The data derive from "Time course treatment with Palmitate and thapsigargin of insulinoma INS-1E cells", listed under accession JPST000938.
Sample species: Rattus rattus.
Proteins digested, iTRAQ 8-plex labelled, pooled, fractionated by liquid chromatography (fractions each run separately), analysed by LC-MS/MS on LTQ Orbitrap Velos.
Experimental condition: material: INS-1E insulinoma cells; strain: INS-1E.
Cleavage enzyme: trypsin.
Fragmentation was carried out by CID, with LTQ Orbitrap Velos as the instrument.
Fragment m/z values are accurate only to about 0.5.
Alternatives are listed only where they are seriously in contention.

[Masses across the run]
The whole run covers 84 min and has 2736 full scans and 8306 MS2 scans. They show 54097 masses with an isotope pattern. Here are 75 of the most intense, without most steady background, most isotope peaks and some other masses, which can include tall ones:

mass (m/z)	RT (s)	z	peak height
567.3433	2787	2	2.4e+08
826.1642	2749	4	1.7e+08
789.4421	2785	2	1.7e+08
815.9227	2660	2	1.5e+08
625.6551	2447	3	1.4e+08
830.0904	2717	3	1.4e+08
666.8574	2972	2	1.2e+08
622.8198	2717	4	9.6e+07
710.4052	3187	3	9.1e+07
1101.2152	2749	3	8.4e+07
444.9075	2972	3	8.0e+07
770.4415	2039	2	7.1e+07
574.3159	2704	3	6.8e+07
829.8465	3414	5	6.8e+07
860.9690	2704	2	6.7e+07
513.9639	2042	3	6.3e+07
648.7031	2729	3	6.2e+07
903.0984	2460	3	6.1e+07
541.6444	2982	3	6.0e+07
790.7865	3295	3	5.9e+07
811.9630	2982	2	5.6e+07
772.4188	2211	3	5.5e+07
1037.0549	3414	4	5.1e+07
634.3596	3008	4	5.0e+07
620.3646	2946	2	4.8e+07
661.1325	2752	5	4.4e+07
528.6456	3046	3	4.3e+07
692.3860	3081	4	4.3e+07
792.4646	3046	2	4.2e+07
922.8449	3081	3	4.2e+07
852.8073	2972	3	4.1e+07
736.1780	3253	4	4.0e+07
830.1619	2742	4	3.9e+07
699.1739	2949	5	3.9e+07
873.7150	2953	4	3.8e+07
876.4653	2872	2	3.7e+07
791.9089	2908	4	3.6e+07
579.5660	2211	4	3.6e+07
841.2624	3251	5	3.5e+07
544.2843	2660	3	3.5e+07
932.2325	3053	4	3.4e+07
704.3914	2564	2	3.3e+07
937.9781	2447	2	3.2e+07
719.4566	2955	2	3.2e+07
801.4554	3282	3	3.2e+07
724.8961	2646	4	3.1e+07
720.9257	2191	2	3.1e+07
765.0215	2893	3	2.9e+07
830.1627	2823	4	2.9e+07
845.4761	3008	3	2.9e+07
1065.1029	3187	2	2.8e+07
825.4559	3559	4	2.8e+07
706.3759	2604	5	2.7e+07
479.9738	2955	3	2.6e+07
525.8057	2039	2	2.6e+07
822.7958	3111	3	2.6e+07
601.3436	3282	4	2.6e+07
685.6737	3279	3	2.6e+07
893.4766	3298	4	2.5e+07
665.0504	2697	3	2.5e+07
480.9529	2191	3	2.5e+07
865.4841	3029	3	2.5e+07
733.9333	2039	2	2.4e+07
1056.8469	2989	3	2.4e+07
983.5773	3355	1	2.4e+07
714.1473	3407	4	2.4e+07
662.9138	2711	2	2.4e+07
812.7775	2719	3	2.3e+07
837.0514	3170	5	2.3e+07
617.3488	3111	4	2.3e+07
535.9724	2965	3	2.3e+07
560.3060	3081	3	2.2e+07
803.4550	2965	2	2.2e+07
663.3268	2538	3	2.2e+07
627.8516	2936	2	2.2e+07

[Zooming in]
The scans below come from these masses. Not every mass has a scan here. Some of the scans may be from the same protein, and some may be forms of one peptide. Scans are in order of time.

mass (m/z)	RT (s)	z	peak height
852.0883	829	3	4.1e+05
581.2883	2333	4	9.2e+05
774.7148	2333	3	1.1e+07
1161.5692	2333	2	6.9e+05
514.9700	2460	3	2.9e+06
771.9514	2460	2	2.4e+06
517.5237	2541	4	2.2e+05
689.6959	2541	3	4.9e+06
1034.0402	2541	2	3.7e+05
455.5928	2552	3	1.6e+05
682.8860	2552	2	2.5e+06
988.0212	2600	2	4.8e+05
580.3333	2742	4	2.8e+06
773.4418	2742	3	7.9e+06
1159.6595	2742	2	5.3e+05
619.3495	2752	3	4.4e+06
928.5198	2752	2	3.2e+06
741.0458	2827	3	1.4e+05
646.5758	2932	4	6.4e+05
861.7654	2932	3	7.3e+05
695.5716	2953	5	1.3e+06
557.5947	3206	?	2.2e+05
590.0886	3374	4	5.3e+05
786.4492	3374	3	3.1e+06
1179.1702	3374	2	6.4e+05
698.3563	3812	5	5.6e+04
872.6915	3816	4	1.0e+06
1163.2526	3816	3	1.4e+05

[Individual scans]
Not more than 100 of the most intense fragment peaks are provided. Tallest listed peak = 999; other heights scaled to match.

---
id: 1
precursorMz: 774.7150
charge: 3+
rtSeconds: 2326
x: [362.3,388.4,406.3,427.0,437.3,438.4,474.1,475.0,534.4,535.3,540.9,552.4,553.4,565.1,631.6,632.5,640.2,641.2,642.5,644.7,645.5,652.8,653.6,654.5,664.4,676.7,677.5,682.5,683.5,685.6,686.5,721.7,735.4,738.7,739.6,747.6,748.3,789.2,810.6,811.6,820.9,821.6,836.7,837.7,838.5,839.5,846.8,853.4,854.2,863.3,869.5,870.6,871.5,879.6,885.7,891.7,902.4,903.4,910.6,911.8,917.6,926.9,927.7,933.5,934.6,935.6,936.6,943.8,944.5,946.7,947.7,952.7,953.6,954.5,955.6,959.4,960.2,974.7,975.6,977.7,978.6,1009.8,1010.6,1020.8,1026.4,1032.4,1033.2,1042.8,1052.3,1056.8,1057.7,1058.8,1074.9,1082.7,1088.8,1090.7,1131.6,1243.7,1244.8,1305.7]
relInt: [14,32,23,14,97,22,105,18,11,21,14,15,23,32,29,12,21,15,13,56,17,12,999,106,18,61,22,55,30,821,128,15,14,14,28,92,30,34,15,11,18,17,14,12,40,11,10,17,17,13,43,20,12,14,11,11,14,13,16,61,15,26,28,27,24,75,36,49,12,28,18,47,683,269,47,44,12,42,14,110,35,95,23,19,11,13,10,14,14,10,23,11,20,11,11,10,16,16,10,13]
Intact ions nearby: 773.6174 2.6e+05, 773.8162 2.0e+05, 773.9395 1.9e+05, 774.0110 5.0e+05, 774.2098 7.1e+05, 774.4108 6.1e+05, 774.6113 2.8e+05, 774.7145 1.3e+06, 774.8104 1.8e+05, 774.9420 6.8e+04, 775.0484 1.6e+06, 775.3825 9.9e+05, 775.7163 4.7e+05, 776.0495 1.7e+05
Putative IDs:
1) [+304.2054]-TFEGVDPQTTSM[+15.9949]RDVYR	confident, 98%
Fragment ions: 406.3 b1, 437.3 y3, 438.4 y3 isotope, 553.4 b2, 682.5 b3, 683.5 b3 isotope, 685.6 y11++, 739.6 b4, 838.5 b5, 839.5 b5 isotope, 935.6 b6-H2O, 936.6 b6-H2O isotope, 953.6 b6, 954.5 b6 isotope

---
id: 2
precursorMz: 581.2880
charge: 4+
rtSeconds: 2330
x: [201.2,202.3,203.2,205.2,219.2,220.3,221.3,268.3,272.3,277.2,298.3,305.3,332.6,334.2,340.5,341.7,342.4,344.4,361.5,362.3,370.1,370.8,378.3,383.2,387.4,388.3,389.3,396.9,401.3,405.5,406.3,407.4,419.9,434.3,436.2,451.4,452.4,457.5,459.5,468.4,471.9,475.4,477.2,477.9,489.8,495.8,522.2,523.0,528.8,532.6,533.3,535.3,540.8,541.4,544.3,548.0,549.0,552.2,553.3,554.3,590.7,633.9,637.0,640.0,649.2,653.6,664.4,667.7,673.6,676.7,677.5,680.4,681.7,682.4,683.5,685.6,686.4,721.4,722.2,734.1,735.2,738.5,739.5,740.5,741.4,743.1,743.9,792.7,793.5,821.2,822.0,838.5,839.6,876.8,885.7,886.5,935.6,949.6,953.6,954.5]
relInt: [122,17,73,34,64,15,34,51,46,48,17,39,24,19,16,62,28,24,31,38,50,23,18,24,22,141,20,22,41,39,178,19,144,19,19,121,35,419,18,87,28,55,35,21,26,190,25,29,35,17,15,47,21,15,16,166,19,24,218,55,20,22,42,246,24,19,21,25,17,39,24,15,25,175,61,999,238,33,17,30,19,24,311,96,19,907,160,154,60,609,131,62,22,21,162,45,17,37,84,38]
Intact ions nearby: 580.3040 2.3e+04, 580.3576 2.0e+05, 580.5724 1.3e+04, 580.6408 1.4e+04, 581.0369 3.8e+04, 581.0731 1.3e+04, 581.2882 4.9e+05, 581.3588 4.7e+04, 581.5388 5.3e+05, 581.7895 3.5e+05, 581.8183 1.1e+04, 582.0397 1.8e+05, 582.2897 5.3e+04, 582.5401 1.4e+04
Same neutral mass as scan 1, at another charge and at about the same time. Shared peaks include scan 1's b1, b2, b3, b4, b5, b6 and y11++.
Putative IDs:
1) [+304.2054]-TFEGVDPQTTSM[+15.9949]RDVYR	confident, 99%
Fragment ions: 406.3 b1, 407.4 b1 isotope, 457.5 y11+++, 495.8 y12+++, 548.0 y14+++, 553.3 b2, 554.3 b2 isotope, 637.0 y10++, 640.0 y16+++, 664.4 b3-H2O, 682.4 b3, 683.5 b3 isotope, 685.6 y11++, 721.4 b4-H2O, 722.2 b4-H2O isotope, 739.5 b4, 740.5 b4 isotope, 743.1 y12++, 792.7 y13++, 821.2 y14++, 838.5 b5, 839.6 b5 isotope, 885.7 y15++, 953.6 b6, 954.5 b6 isotope

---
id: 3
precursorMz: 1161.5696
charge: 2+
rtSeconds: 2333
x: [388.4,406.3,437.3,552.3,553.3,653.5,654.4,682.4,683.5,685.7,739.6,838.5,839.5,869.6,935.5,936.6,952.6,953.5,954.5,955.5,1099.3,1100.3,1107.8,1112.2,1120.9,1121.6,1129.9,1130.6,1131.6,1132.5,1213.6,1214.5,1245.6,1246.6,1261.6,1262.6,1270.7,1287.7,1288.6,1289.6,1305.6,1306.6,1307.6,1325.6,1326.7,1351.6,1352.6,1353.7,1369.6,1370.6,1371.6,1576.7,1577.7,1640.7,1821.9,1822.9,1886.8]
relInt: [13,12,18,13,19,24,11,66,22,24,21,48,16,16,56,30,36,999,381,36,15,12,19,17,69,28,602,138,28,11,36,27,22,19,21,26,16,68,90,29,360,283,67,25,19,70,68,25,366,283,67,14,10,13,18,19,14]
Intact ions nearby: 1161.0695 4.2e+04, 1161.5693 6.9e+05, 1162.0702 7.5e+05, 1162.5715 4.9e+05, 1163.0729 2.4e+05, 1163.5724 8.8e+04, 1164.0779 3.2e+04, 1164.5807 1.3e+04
Same neutral mass as scan 1, in a different charge state and at about the same time. Recurring here: scan 1's b1, b3, b4, b5, b6 and y3.
Putative IDs:
1) [+304.2054]-TFEGVDPQTTSM[+15.9949]RDVYR	confident, 99%
Fragment ions: 406.3 b1, 437.3 y3, 682.4 b3, 683.5 b3 isotope, 739.6 b4, 838.5 b5, 839.5 b5 isotope, 935.5 b6-H2O, 936.6 b6-H2O isotope, 953.5 b6, 954.5 b6 isotope, 1261.6 b9-H2O, 1262.6 b9-NH3, 1351.6 y11-H2O, 1369.6 y11, 1370.6 y11 isotope

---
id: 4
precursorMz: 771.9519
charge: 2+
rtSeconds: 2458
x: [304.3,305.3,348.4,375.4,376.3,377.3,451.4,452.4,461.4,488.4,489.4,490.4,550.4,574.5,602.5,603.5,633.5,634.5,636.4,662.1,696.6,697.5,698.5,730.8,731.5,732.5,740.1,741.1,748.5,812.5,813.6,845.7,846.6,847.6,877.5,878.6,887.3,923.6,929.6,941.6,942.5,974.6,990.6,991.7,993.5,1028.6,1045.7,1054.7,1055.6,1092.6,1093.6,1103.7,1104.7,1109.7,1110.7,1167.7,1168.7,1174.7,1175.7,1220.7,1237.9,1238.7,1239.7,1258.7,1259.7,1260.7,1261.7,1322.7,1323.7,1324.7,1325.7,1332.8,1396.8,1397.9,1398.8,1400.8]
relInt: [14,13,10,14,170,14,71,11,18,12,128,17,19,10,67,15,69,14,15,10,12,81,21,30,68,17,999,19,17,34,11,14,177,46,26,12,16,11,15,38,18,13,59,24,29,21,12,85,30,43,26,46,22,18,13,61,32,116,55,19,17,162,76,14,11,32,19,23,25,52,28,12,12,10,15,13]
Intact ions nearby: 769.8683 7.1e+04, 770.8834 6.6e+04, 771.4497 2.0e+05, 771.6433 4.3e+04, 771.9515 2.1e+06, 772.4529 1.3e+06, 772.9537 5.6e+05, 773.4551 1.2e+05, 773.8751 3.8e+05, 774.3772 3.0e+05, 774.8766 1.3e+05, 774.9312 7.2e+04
Putative IDs:
1) [+304.2054]-AILEDM[+15.9949]VK[+304.2054]	confident, 99%
Fragment ions: 376.3 b1, 377.3 b1 isotope, 451.4 y1, 452.4 y1 isotope, 489.4 b2, 490.4 b2 isotope, 602.5 b3, 603.5 b3 isotope, 697.5 y3, 698.5 y3 isotope, 731.5 b4, 732.5 b4 isotope, 812.5 y4, 813.6 y4 isotope, 846.6 b5, 847.6 b5 isotope, 941.6 y5, 942.5 y5 isotope, 993.5 b6, 1054.7 y6, 1055.6 y6 isotope, 1092.6 b7, 1093.6 b7 isotope, 1167.7 y7, 1168.7 y7 isotope

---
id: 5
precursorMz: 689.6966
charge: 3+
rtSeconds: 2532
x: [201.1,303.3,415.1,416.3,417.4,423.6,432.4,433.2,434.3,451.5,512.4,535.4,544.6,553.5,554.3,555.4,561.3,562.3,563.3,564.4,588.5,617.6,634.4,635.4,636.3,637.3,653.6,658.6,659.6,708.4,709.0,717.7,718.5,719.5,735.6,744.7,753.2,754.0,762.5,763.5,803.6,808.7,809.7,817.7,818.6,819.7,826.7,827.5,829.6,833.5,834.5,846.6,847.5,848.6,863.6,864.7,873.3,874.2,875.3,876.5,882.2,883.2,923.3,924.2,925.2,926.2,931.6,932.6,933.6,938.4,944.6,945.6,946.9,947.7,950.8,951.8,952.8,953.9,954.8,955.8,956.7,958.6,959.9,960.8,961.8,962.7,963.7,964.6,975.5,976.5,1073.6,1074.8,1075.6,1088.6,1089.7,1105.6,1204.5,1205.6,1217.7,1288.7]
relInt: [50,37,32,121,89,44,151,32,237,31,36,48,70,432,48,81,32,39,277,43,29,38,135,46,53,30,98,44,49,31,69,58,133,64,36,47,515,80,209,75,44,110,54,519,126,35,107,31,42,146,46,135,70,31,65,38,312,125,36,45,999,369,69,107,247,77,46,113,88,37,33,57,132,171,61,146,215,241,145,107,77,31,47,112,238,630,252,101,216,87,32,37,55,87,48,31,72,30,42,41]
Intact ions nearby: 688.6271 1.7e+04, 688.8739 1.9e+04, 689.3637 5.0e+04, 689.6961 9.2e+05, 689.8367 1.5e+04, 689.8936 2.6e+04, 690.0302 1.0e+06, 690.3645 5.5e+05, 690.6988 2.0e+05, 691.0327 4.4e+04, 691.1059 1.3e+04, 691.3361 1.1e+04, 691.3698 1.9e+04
Putative IDs:
1) [+304.2054]-EEAQAEIEQYRLQR	confident, 99%
Fragment ions: 303.3 y2, 416.3 y3, 432.4 y6++, 434.3 b1, 535.4 a2, 553.5 y8++, 555.4 y4-NH3, 563.3 b2, 564.4 b2 isotope, 634.4 b3, 635.4 b3 isotope, 653.6 y10++, 718.5 y5-NH3, 719.5 y5-NH3 isotope, 753.2 y12++, 762.5 b4, 763.5 b4 isotope, 808.7 y13-H2O++, 817.7 y13++, 826.7 b11++, 833.5 b5, 834.5 b5 isotope, 863.6 y6, 864.7 y6 isotope, 946.9 b13++, 962.7 b6, 963.7 b6 isotope, 975.5 y7-NH3, 976.5 y7-NH3 isotope, 1075.6 b7, 1088.6 y8-NH3, 1089.7 y8-NH3 isotope, 1105.6 y8, 1204.5 b8, 1205.6 b8 isotope

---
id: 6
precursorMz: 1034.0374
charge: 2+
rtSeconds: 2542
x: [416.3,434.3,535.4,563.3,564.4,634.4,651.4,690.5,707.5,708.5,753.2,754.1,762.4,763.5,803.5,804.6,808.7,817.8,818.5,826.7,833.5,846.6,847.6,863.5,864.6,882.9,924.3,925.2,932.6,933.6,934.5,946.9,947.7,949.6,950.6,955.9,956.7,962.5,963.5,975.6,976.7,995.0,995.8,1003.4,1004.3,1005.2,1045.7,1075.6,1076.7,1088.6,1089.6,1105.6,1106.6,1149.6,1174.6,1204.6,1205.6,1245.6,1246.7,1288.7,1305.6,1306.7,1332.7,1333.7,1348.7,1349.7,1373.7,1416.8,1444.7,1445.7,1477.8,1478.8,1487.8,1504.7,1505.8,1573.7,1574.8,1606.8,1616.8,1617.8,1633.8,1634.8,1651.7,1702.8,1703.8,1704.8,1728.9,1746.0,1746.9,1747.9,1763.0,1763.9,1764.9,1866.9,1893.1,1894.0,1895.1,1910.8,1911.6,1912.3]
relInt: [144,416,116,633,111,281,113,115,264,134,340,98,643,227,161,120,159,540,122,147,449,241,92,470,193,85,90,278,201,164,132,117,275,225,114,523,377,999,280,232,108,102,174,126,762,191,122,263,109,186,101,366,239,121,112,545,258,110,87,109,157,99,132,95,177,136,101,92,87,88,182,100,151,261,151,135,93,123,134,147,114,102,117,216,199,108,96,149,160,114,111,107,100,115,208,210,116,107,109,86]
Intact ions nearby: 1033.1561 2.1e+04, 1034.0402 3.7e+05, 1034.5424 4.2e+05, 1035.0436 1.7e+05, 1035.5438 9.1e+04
Same neutral mass as scan 5, in a different charge state and at about the same time. Shared peaks include scan 5's b6, b7, b8, y3, y6, y8, y12++ and y13++.
Putative IDs:
1) [+304.2054]-EEAQAEIEQYRLQR	confident, 99%
Fragment ions: 416.3 y3, 434.3 b1, 535.4 a2, 563.3 b2, 564.4 b2 isotope, 634.4 b3, 753.2 y12++, 762.4 b4, 763.5 b4 isotope, 817.8 y13++, 833.5 b5, 863.5 y6, 864.6 y6 isotope, 962.5 b6, 963.5 b6 isotope, 975.6 y7-NH3, 976.7 y7-NH3 isotope, 1075.6 b7, 1076.7 b7 isotope, 1088.6 y8-NH3, 1089.6 y8-NH3 isotope, 1105.6 y8, 1106.6 y8 isotope, 1204.6 b8, 1205.6 b8 isotope, 1288.7 y10-NH3, 1305.6 y10, 1306.7 y10 isotope, 1332.7 b9, 1333.7 b9 isotope, 1416.8 y11-NH3, 1477.8 b10-H2O, 1487.8 y12-NH3, 1504.7 y12, 1505.8 y12 isotope, 1633.8 y13, 1893.1 b13, 1894.0 b13 isotope

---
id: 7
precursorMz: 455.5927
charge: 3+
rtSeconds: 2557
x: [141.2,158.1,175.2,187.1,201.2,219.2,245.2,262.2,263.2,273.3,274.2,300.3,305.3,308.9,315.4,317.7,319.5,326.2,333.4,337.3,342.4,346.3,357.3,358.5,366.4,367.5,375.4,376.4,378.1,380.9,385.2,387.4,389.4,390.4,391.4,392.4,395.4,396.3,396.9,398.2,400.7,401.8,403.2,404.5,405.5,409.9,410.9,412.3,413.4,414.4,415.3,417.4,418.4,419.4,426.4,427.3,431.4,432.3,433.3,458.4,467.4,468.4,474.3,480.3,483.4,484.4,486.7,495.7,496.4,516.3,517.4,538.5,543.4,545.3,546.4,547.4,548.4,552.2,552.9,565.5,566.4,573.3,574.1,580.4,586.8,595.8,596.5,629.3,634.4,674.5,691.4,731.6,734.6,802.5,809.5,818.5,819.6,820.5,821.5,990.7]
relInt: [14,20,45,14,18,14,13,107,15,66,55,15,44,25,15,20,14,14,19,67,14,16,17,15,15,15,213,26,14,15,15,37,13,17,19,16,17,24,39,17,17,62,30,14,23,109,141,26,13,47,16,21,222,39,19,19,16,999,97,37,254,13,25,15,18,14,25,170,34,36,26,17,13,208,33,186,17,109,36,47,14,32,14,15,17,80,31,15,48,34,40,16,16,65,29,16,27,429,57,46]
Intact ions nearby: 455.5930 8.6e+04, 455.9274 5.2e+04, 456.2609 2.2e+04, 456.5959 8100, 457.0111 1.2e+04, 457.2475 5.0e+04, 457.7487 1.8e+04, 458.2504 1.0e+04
Putative IDs:
1) [+304.2054]-IESGELGLSR	confident, 99%
Fragment ions: 158.1 y1-NH3, 175.2 y1, 262.2 y2, 273.3 y5++, 375.4 y3, 376.4 y3 isotope, 409.9 y8++, 410.9 b5++, 414.4 y4-H2O, 415.3 y4-H2O isotope, 418.4 b1, 419.4 b1 isotope, 432.3 y4, 433.3 y4 isotope, 467.4 b6++, 474.3 y9++, 495.7 b7++, 545.3 y5, 546.4 y5 isotope, 547.4 b2, 548.4 b2 isotope, 552.2 b8++, 595.8 b9++, 634.4 b3, 674.5 y6, 691.4 b4, 802.5 b5-H2O, 820.5 b5, 821.5 b5 isotope, 990.7 b7

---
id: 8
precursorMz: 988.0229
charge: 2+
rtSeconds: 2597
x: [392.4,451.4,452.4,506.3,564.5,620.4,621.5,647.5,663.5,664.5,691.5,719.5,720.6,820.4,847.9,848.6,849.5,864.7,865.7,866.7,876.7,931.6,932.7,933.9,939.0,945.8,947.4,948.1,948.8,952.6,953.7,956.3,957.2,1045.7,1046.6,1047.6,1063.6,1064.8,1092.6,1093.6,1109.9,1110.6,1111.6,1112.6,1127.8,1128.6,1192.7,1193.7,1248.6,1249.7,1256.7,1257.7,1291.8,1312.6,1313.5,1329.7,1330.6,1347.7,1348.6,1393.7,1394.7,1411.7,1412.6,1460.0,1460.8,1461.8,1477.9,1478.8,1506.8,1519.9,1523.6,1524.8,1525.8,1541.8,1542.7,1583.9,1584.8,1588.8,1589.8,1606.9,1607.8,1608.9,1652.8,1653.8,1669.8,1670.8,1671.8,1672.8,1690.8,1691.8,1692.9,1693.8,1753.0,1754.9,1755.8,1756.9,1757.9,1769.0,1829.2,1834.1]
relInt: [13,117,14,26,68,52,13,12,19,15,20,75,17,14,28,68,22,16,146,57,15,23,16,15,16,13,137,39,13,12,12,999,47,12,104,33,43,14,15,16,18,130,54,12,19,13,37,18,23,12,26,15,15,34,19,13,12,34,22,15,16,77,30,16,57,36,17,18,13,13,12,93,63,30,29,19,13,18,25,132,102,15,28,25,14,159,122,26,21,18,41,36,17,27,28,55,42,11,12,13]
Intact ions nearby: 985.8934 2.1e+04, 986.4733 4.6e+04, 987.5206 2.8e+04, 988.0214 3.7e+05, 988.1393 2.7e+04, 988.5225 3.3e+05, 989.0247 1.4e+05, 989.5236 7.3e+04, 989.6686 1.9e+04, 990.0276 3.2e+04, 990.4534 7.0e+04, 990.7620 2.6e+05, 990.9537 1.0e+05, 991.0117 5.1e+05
Putative IDs:
1) [+304.2054]-SDIVGFDGQSTLLYR	unlikely, 25%
Fragment ions: 451.4 y3, 452.4 y3 isotope, 564.5 y4, 620.4 b3, 621.5 b3 isotope, 691.5 a4, 719.5 b4, 720.6 b4 isotope, 1256.7 y11, 1257.7 y11 isotope, 1411.7 b11, 1412.6 b11 isotope, 1524.8 b12, 1525.8 b12 isotope

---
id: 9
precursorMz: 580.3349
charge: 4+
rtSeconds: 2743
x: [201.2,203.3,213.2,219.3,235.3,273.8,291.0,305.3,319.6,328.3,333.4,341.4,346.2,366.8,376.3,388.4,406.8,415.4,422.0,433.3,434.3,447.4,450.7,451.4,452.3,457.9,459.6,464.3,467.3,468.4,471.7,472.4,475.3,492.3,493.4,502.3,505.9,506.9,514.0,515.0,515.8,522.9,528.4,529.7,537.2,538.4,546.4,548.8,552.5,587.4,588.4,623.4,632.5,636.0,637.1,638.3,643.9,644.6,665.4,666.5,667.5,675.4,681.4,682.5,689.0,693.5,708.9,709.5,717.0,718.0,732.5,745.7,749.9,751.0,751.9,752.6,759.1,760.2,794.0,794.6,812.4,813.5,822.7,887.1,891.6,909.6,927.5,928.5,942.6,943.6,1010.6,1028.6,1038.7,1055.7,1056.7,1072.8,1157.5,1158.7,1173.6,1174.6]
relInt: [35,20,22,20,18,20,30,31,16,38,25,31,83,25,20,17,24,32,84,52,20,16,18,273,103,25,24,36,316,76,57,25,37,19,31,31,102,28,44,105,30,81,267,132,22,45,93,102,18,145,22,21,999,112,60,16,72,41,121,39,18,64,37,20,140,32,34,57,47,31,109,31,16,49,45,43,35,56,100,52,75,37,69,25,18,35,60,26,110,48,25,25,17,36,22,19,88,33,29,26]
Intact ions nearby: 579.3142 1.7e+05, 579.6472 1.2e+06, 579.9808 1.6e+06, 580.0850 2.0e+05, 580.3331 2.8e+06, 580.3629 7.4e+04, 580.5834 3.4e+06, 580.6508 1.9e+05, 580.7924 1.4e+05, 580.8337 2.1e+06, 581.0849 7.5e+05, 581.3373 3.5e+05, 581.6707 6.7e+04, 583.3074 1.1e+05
Putative IDs:
1) [+304.2054]-AGIEGPLLPSEVERDK[+304.2054]	confident, 99%
Fragment ions: 376.3 b1, 422.0 y8+++, 451.4 y1, 452.3 y1 isotope, 528.4 b8++ or b3-H2O, 529.7 y11+++, 546.4 b3, 548.8 y12+++, 632.5 y8++, 675.4 b4, 689.0 y9++, 732.5 b5, 794.0 y11++, 822.7 y12++, 887.1 y13++, 942.6 b7, 1055.7 b8, 1056.7 b8 isotope

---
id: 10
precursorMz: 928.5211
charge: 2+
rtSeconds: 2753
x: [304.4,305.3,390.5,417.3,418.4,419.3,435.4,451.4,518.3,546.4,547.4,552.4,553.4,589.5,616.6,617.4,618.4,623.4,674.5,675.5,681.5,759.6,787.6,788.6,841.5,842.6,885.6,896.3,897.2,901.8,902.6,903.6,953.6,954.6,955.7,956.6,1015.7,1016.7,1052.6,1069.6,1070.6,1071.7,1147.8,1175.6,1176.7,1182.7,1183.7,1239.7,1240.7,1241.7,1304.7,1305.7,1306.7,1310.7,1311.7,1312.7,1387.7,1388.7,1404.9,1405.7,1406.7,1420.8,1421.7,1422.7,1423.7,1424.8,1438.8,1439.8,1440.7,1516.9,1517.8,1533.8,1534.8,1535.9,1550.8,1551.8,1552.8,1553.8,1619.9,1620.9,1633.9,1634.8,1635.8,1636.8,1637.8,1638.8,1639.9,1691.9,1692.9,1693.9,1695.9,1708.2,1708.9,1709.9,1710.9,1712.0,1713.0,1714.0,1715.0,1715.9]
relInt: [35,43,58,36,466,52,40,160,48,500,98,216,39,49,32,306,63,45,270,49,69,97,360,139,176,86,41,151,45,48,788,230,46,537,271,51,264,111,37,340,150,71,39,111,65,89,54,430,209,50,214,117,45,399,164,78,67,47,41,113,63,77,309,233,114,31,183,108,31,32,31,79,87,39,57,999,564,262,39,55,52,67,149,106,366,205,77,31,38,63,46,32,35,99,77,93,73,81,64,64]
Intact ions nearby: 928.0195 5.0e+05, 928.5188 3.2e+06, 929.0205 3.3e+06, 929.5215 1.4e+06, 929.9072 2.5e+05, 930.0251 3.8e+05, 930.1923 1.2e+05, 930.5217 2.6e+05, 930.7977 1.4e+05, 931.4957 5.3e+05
Putative IDs:
1) [+304.2054]-LQAGIDLC[+57.0215]ETK[+304.2054]	confident, 99%
Fragment ions: 390.5 a1, 418.4 b1, 419.3 b1 isotope, 451.4 y1, 518.3 a2, 546.4 b2, 547.4 b2 isotope, 552.4 y2, 553.4 y2 isotope, 589.5 a3, 617.4 b3, 618.4 b3 isotope, 674.5 b4, 675.5 b4 isotope, 681.5 y3, 759.6 a5, 787.6 b5, 788.6 b5 isotope, 841.5 y4, 842.6 y4 isotope, 885.6 b6-NH3, 902.6 b6, 903.6 b6 isotope, 954.6 y5, 955.7 y5 isotope, 1015.7 b7, 1016.7 b7 isotope, 1052.6 y6-NH3, 1069.6 y6, 1070.6 y6 isotope, 1147.8 a8, 1175.6 b8, 1176.7 b8 isotope, 1182.7 y7, 1183.7 y7 isotope, 1239.7 y8, 1240.7 y8 isotope, 1304.7 b9, 1305.7 b9 isotope, 1310.7 y9, 1311.7 y9 isotope, 1387.7 b10-H2O, 1405.7 b10, 1406.7 b10 isotope, 1420.8 y10-H2O, 1438.8 y10, 1439.8 y10 isotope

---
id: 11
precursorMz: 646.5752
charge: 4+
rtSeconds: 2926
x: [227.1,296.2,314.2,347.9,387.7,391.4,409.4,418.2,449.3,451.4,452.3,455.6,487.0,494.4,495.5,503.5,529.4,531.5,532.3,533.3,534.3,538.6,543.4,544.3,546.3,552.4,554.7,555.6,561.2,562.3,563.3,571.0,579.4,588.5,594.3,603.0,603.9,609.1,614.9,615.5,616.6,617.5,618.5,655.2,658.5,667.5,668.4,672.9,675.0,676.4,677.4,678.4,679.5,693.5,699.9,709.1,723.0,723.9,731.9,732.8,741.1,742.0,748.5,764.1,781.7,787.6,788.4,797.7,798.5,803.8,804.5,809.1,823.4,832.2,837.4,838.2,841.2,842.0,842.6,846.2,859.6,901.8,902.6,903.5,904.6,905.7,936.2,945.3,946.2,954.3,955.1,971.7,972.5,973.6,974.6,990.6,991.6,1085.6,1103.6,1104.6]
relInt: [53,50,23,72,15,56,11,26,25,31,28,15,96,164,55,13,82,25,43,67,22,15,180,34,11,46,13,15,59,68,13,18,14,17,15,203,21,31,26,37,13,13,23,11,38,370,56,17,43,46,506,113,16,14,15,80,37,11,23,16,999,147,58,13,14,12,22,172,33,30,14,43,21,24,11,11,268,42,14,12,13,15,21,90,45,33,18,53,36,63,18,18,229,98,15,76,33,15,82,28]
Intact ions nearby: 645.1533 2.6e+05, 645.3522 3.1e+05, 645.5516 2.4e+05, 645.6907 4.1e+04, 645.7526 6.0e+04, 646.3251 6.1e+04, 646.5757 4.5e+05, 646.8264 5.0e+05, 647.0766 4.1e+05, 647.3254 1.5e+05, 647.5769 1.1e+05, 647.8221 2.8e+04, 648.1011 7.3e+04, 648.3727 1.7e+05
Putative IDs:
1) [+304.2054]-GSLDPESIFEM[+15.9949]M[+15.9949]ESSK[+304.2054]R	confident, 99%
Fragment ions: 449.3 b2, 494.4 y9+++, 529.4 y6++, 543.4 b8-H2O++, 552.4 b8++, 562.3 b3, 563.3 b3 isotope, 603.0 y7++, 667.5 y8++, 676.4 y3-H2O, 677.4 b4, 678.4 b4 isotope, 741.1 y9++, 797.7 y10++, 841.2 y11++, 903.5 b6, 904.6 b6 isotope, 972.5 b7-H2O, 973.6 b7-H2O isotope, 990.6 b7, 991.6 b7 isotope, 1103.6 b8, 1104.6 b8 isotope

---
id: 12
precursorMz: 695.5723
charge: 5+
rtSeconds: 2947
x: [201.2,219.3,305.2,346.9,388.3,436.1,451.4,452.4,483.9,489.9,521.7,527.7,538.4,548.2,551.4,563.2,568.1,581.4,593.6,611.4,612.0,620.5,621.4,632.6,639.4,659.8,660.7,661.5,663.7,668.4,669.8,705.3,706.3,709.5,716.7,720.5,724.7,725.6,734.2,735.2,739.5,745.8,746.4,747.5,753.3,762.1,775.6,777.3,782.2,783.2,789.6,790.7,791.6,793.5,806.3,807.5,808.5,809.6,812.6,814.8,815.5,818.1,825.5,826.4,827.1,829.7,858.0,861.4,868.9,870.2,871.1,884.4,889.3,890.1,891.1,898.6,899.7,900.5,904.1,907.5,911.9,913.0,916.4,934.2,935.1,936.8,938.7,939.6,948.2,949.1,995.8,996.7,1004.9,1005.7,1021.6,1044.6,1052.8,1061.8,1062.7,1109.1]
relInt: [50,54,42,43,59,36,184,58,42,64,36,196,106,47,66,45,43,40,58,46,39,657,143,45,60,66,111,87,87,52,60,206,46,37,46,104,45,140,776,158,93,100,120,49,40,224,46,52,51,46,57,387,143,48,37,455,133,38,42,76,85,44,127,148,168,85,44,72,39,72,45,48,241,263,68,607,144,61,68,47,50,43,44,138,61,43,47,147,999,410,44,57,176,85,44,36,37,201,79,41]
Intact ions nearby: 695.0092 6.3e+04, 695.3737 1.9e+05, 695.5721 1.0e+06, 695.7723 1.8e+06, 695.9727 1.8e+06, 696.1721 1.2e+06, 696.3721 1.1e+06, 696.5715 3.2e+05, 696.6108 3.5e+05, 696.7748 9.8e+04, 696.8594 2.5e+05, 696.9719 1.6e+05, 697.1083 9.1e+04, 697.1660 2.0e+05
Putative IDs: not identified

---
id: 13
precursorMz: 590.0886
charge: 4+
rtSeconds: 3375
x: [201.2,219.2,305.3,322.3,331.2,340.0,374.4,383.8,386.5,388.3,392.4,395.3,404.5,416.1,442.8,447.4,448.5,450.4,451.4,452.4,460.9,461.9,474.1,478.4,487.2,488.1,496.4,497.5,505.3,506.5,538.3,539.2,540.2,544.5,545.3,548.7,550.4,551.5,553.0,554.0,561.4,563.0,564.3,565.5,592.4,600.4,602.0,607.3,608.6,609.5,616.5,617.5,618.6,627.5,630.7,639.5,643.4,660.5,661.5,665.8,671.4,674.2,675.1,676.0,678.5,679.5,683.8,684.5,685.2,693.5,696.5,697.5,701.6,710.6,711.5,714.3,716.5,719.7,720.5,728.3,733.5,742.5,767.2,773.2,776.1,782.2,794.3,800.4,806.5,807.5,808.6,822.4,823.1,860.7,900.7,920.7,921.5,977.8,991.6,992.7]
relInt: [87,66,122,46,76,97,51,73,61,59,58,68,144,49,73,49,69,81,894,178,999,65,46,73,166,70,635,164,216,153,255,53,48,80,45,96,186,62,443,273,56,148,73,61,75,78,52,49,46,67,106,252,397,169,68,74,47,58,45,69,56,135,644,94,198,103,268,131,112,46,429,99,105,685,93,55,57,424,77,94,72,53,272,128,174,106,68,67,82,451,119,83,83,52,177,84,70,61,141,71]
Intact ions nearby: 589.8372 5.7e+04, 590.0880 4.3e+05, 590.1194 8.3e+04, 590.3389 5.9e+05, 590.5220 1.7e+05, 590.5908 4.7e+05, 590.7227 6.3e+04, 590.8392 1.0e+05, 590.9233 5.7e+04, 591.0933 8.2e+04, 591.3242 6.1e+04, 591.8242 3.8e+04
Putative IDs:
1) [+304.2054]-SLSSQLALELDTVGTSK[+304.2054]	confident, 99%
Fragment ions: 392.4 b1, 451.4 y1, 452.4 y1 isotope, 460.9 b6++, 496.4 b7++, 505.3 b2, 538.3 y2, 539.2 y2 isotope, 553.0 b8++, 563.0 y8++, 592.4 b3, 617.5 b9++, 618.6 y9-H2O++, 627.5 y9++, 639.5 y3, 674.2 b10++, 675.1 y10-H2O++, 678.5 y4-H2O, 683.8 y10++, 696.5 y4, 697.5 y4 isotope, 710.6 y11-H2O++, 719.7 y11++, 767.2 y12-H2O++, 776.1 y12++, 782.2 b12++, 807.5 b5, 808.6 b5 isotope, 920.7 b6, 991.6 b7, 992.7 b7 isotope

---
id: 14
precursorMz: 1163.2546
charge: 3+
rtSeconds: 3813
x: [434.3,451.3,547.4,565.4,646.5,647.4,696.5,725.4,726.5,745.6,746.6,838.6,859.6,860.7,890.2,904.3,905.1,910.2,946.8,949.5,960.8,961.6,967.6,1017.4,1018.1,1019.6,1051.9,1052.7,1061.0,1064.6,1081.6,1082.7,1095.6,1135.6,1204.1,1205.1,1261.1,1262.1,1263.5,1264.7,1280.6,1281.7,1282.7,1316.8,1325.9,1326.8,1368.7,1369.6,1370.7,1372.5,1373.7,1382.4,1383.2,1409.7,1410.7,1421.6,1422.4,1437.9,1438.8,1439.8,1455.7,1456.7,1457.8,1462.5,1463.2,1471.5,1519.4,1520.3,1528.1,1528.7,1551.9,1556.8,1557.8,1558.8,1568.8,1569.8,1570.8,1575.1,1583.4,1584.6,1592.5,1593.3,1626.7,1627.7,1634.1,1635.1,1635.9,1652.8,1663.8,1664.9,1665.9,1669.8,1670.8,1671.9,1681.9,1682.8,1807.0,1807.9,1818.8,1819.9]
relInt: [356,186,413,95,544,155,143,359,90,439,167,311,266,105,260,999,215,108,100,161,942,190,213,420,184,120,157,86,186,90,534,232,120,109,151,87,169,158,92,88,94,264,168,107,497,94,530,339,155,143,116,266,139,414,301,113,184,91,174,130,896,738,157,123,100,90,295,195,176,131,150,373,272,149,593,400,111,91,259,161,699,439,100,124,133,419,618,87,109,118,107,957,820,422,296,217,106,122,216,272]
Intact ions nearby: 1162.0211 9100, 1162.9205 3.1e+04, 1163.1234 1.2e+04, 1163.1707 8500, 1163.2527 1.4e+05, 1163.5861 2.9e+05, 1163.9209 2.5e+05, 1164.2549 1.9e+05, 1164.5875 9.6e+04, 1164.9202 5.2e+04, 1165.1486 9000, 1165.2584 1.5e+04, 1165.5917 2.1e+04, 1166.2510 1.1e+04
Putative IDs:
1) [+304.2054]-ELVVNC[+57.0215]C[+57.0215]TEFIHLISSEANEIC[+57.0215]NK[+304.2054]	confident, 99%
Fragment ions: 434.3 b1, 451.3 y1, 547.4 b2, 565.4 y2, 646.5 b3, 647.4 b3 isotope, 725.4 y3, 726.5 y3 isotope, 745.6 b4, 746.6 b4 isotope, 838.6 y4, 859.6 b5, 860.7 b5 isotope, 904.3 b12++, 910.2 y13++, 949.5 y5-H2O, 960.8 b13++, 967.6 y5, 1017.4 b14++, 1019.6 b6, 1061.0 b15++, 1081.6 y6, 1082.7 y6 isotope, 1135.6 y7-NH3, 1204.1 b18++, 1261.1 b19++, 1280.6 b8, 1281.7 y8, 1282.7 y8 isotope, 1316.8 b20-H2O++, 1325.9 b20++, 1368.7 y9, 1369.6 y9 isotope, 1372.5 y20++, 1382.4 b21++, 1409.7 b9, 1410.7 b9 isotope, 1421.6 y21++, 1455.7 y10, 1456.7 y10 isotope, 1471.5 y22++, 1519.4 b23++, 1528.1 y23++, 1528.7 a10, 1556.8 b10, 1557.8 b10 isotope, 1568.8 y11, 1569.8 y11 isotope, 1669.8 b11, 1670.8 b11 isotope, 1681.9 y12, 1682.8 y12 isotope, 1807.0 b12, 1807.9 b12 isotope, 1818.8 y13, 1819.9 y13 isotope

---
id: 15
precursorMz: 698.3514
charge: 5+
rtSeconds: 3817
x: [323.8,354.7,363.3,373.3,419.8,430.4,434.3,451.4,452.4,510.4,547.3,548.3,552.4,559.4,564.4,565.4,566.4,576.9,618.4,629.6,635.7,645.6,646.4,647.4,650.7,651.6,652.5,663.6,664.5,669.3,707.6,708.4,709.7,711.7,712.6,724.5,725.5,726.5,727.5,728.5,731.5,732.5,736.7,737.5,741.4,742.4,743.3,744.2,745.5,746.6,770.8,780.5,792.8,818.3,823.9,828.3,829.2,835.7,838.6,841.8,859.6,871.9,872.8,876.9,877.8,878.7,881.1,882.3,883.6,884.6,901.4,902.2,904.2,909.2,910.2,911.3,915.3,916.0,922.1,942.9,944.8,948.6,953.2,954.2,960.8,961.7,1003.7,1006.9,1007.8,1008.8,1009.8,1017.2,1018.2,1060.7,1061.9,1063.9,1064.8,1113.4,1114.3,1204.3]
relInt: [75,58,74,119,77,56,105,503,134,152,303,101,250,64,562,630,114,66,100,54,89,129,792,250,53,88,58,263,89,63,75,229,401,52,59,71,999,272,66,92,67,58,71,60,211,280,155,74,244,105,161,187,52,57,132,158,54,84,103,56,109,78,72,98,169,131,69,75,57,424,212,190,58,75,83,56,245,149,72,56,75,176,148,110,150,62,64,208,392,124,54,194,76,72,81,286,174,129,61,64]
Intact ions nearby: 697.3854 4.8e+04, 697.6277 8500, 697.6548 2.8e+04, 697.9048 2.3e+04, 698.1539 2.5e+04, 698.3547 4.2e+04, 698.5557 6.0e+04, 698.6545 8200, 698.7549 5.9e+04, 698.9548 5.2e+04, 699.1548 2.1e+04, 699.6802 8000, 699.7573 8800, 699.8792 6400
Same neutral mass as scan 14, at another charge and at about the same time. Shared peaks include that scan's b14++, b15++, b18++, y1, y2, y3, y4 and y13++.
Putative IDs:
1) [+304.2054]-ELVVNC[+57.0215]C[+57.0215]TEFIHLISSEANEIC[+57.0215]NK[+304.2054]	confident, 99%
Fragment ions: 363.3 y3++, 434.3 b1, 451.4 y1, 452.4 y1 isotope, 547.3 b2, 548.3 b2 isotope, 565.4 y2, 566.4 y2 isotope, 576.9 y7++, 618.4 a3, 646.4 b3, 647.4 b3 isotope, 708.4 y3-NH3, 725.5 y3, 726.5 y3 isotope, 728.5 y10++ or b4-NH3, 745.5 b4, 746.6 b4 isotope, 838.6 y4, 859.6 b5, 910.2 y13++, 960.8 b13++, 1017.2 b14++, 1060.7 b15++, 1204.3 b18++

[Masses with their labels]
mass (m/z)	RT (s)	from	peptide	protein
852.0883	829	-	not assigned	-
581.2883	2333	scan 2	[+304.2054]-TFEGVDPQTTSM[+15.9949]RDVYR	Gdi1
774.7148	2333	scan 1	[+304.2054]-TFEGVDPQTTSM[+15.9949]RDVYR	Gdi1
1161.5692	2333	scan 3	[+304.2054]-TFEGVDPQTTSM[+15.9949]RDVYR	Gdi1
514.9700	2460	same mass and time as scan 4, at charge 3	[+304.2054]-AILEDM[+15.9949]VK[+304.2054]	Acsl1
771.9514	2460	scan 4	[+304.2054]-AILEDM[+15.9949]VK[+304.2054]	Acsl1
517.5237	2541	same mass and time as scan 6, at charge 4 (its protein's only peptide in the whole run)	[+304.2054]-EEAQAEIEQYRLQR	Atp6v1g1 (rests on one peptide)
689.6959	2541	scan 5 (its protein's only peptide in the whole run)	[+304.2054]-EEAQAEIEQYRLQR	Atp6v1g1 (rests on one peptide)
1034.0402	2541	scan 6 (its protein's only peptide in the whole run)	[+304.2054]-EEAQAEIEQYRLQR	Atp6v1g1 (rests on one peptide)
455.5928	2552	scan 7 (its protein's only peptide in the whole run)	[+304.2054]-IESGELGLSR	Efcab14 (rests on one peptide)
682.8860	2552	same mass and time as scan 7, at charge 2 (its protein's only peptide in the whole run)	[+304.2054]-IESGELGLSR	Efcab14 (rests on one peptide)
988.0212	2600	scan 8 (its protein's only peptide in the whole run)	[+304.2054]-SDIVGFDGQSTLLYR (only a guess)	Cntnap5d, if the peptide is right (rests on one peptide)
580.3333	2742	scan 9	[+304.2054]-AGIEGPLLPSEVERDK[+304.2054]	Son
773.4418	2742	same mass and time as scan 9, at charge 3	[+304.2054]-AGIEGPLLPSEVERDK[+304.2054]	Son
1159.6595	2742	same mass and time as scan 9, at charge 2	[+304.2054]-AGIEGPLLPSEVERDK[+304.2054]	Son
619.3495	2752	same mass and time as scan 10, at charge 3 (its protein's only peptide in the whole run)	[+304.2054]-LQAGIDLC[+57.0215]ETK[+304.2054]	Asrgl1 (rests on one peptide)
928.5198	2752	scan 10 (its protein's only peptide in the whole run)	[+304.2054]-LQAGIDLC[+57.0215]ETK[+304.2054]	Asrgl1 (rests on one peptide)
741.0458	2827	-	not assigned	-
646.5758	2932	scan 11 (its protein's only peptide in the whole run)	[+304.2054]-GSLDPESIFEM[+15.9949]M[+15.9949]ESSK[+304.2054]R	Exosc7 (rests on one peptide)
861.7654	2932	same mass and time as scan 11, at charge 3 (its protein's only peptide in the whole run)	[+304.2054]-GSLDPESIFEM[+15.9949]M[+15.9949]ESSK[+304.2054]R	Exosc7 (rests on one peptide)
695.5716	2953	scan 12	not assigned	-
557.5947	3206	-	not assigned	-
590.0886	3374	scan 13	[+304.2054]-SLSSQLALELDTVGTSK[+304.2054]	Son
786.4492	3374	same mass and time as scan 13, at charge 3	[+304.2054]-SLSSQLALELDTVGTSK[+304.2054]	Son
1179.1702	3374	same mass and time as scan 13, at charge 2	[+304.2054]-SLSSQLALELDTVGTSK[+304.2054]	Son
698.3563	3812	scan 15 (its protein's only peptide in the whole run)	[+304.2054]-ELVVNC[+57.0215]C[+57.0215]TEFIHLISSEANEIC[+57.0215]NK[+304.2054]	Dr1 (rests on one peptide)
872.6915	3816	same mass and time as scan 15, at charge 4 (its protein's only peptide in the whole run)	[+304.2054]-ELVVNC[+57.0215]C[+57.0215]TEFIHLISSEANEIC[+57.0215]NK[+304.2054]	Dr1 (rests on one peptide)
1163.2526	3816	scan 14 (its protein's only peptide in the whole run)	[+304.2054]-ELVVNC[+57.0215]C[+57.0215]TEFIHLISSEANEIC[+57.0215]NK[+304.2054]	Dr1 (rests on one peptide)

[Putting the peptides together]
- Scans 9 and 13: 2 peptides of Protein SON (Son, F1MAQ7, Rattus norvegicus). These scans cover residues 1616-1632 and 1770-1785 of its 2446 residues.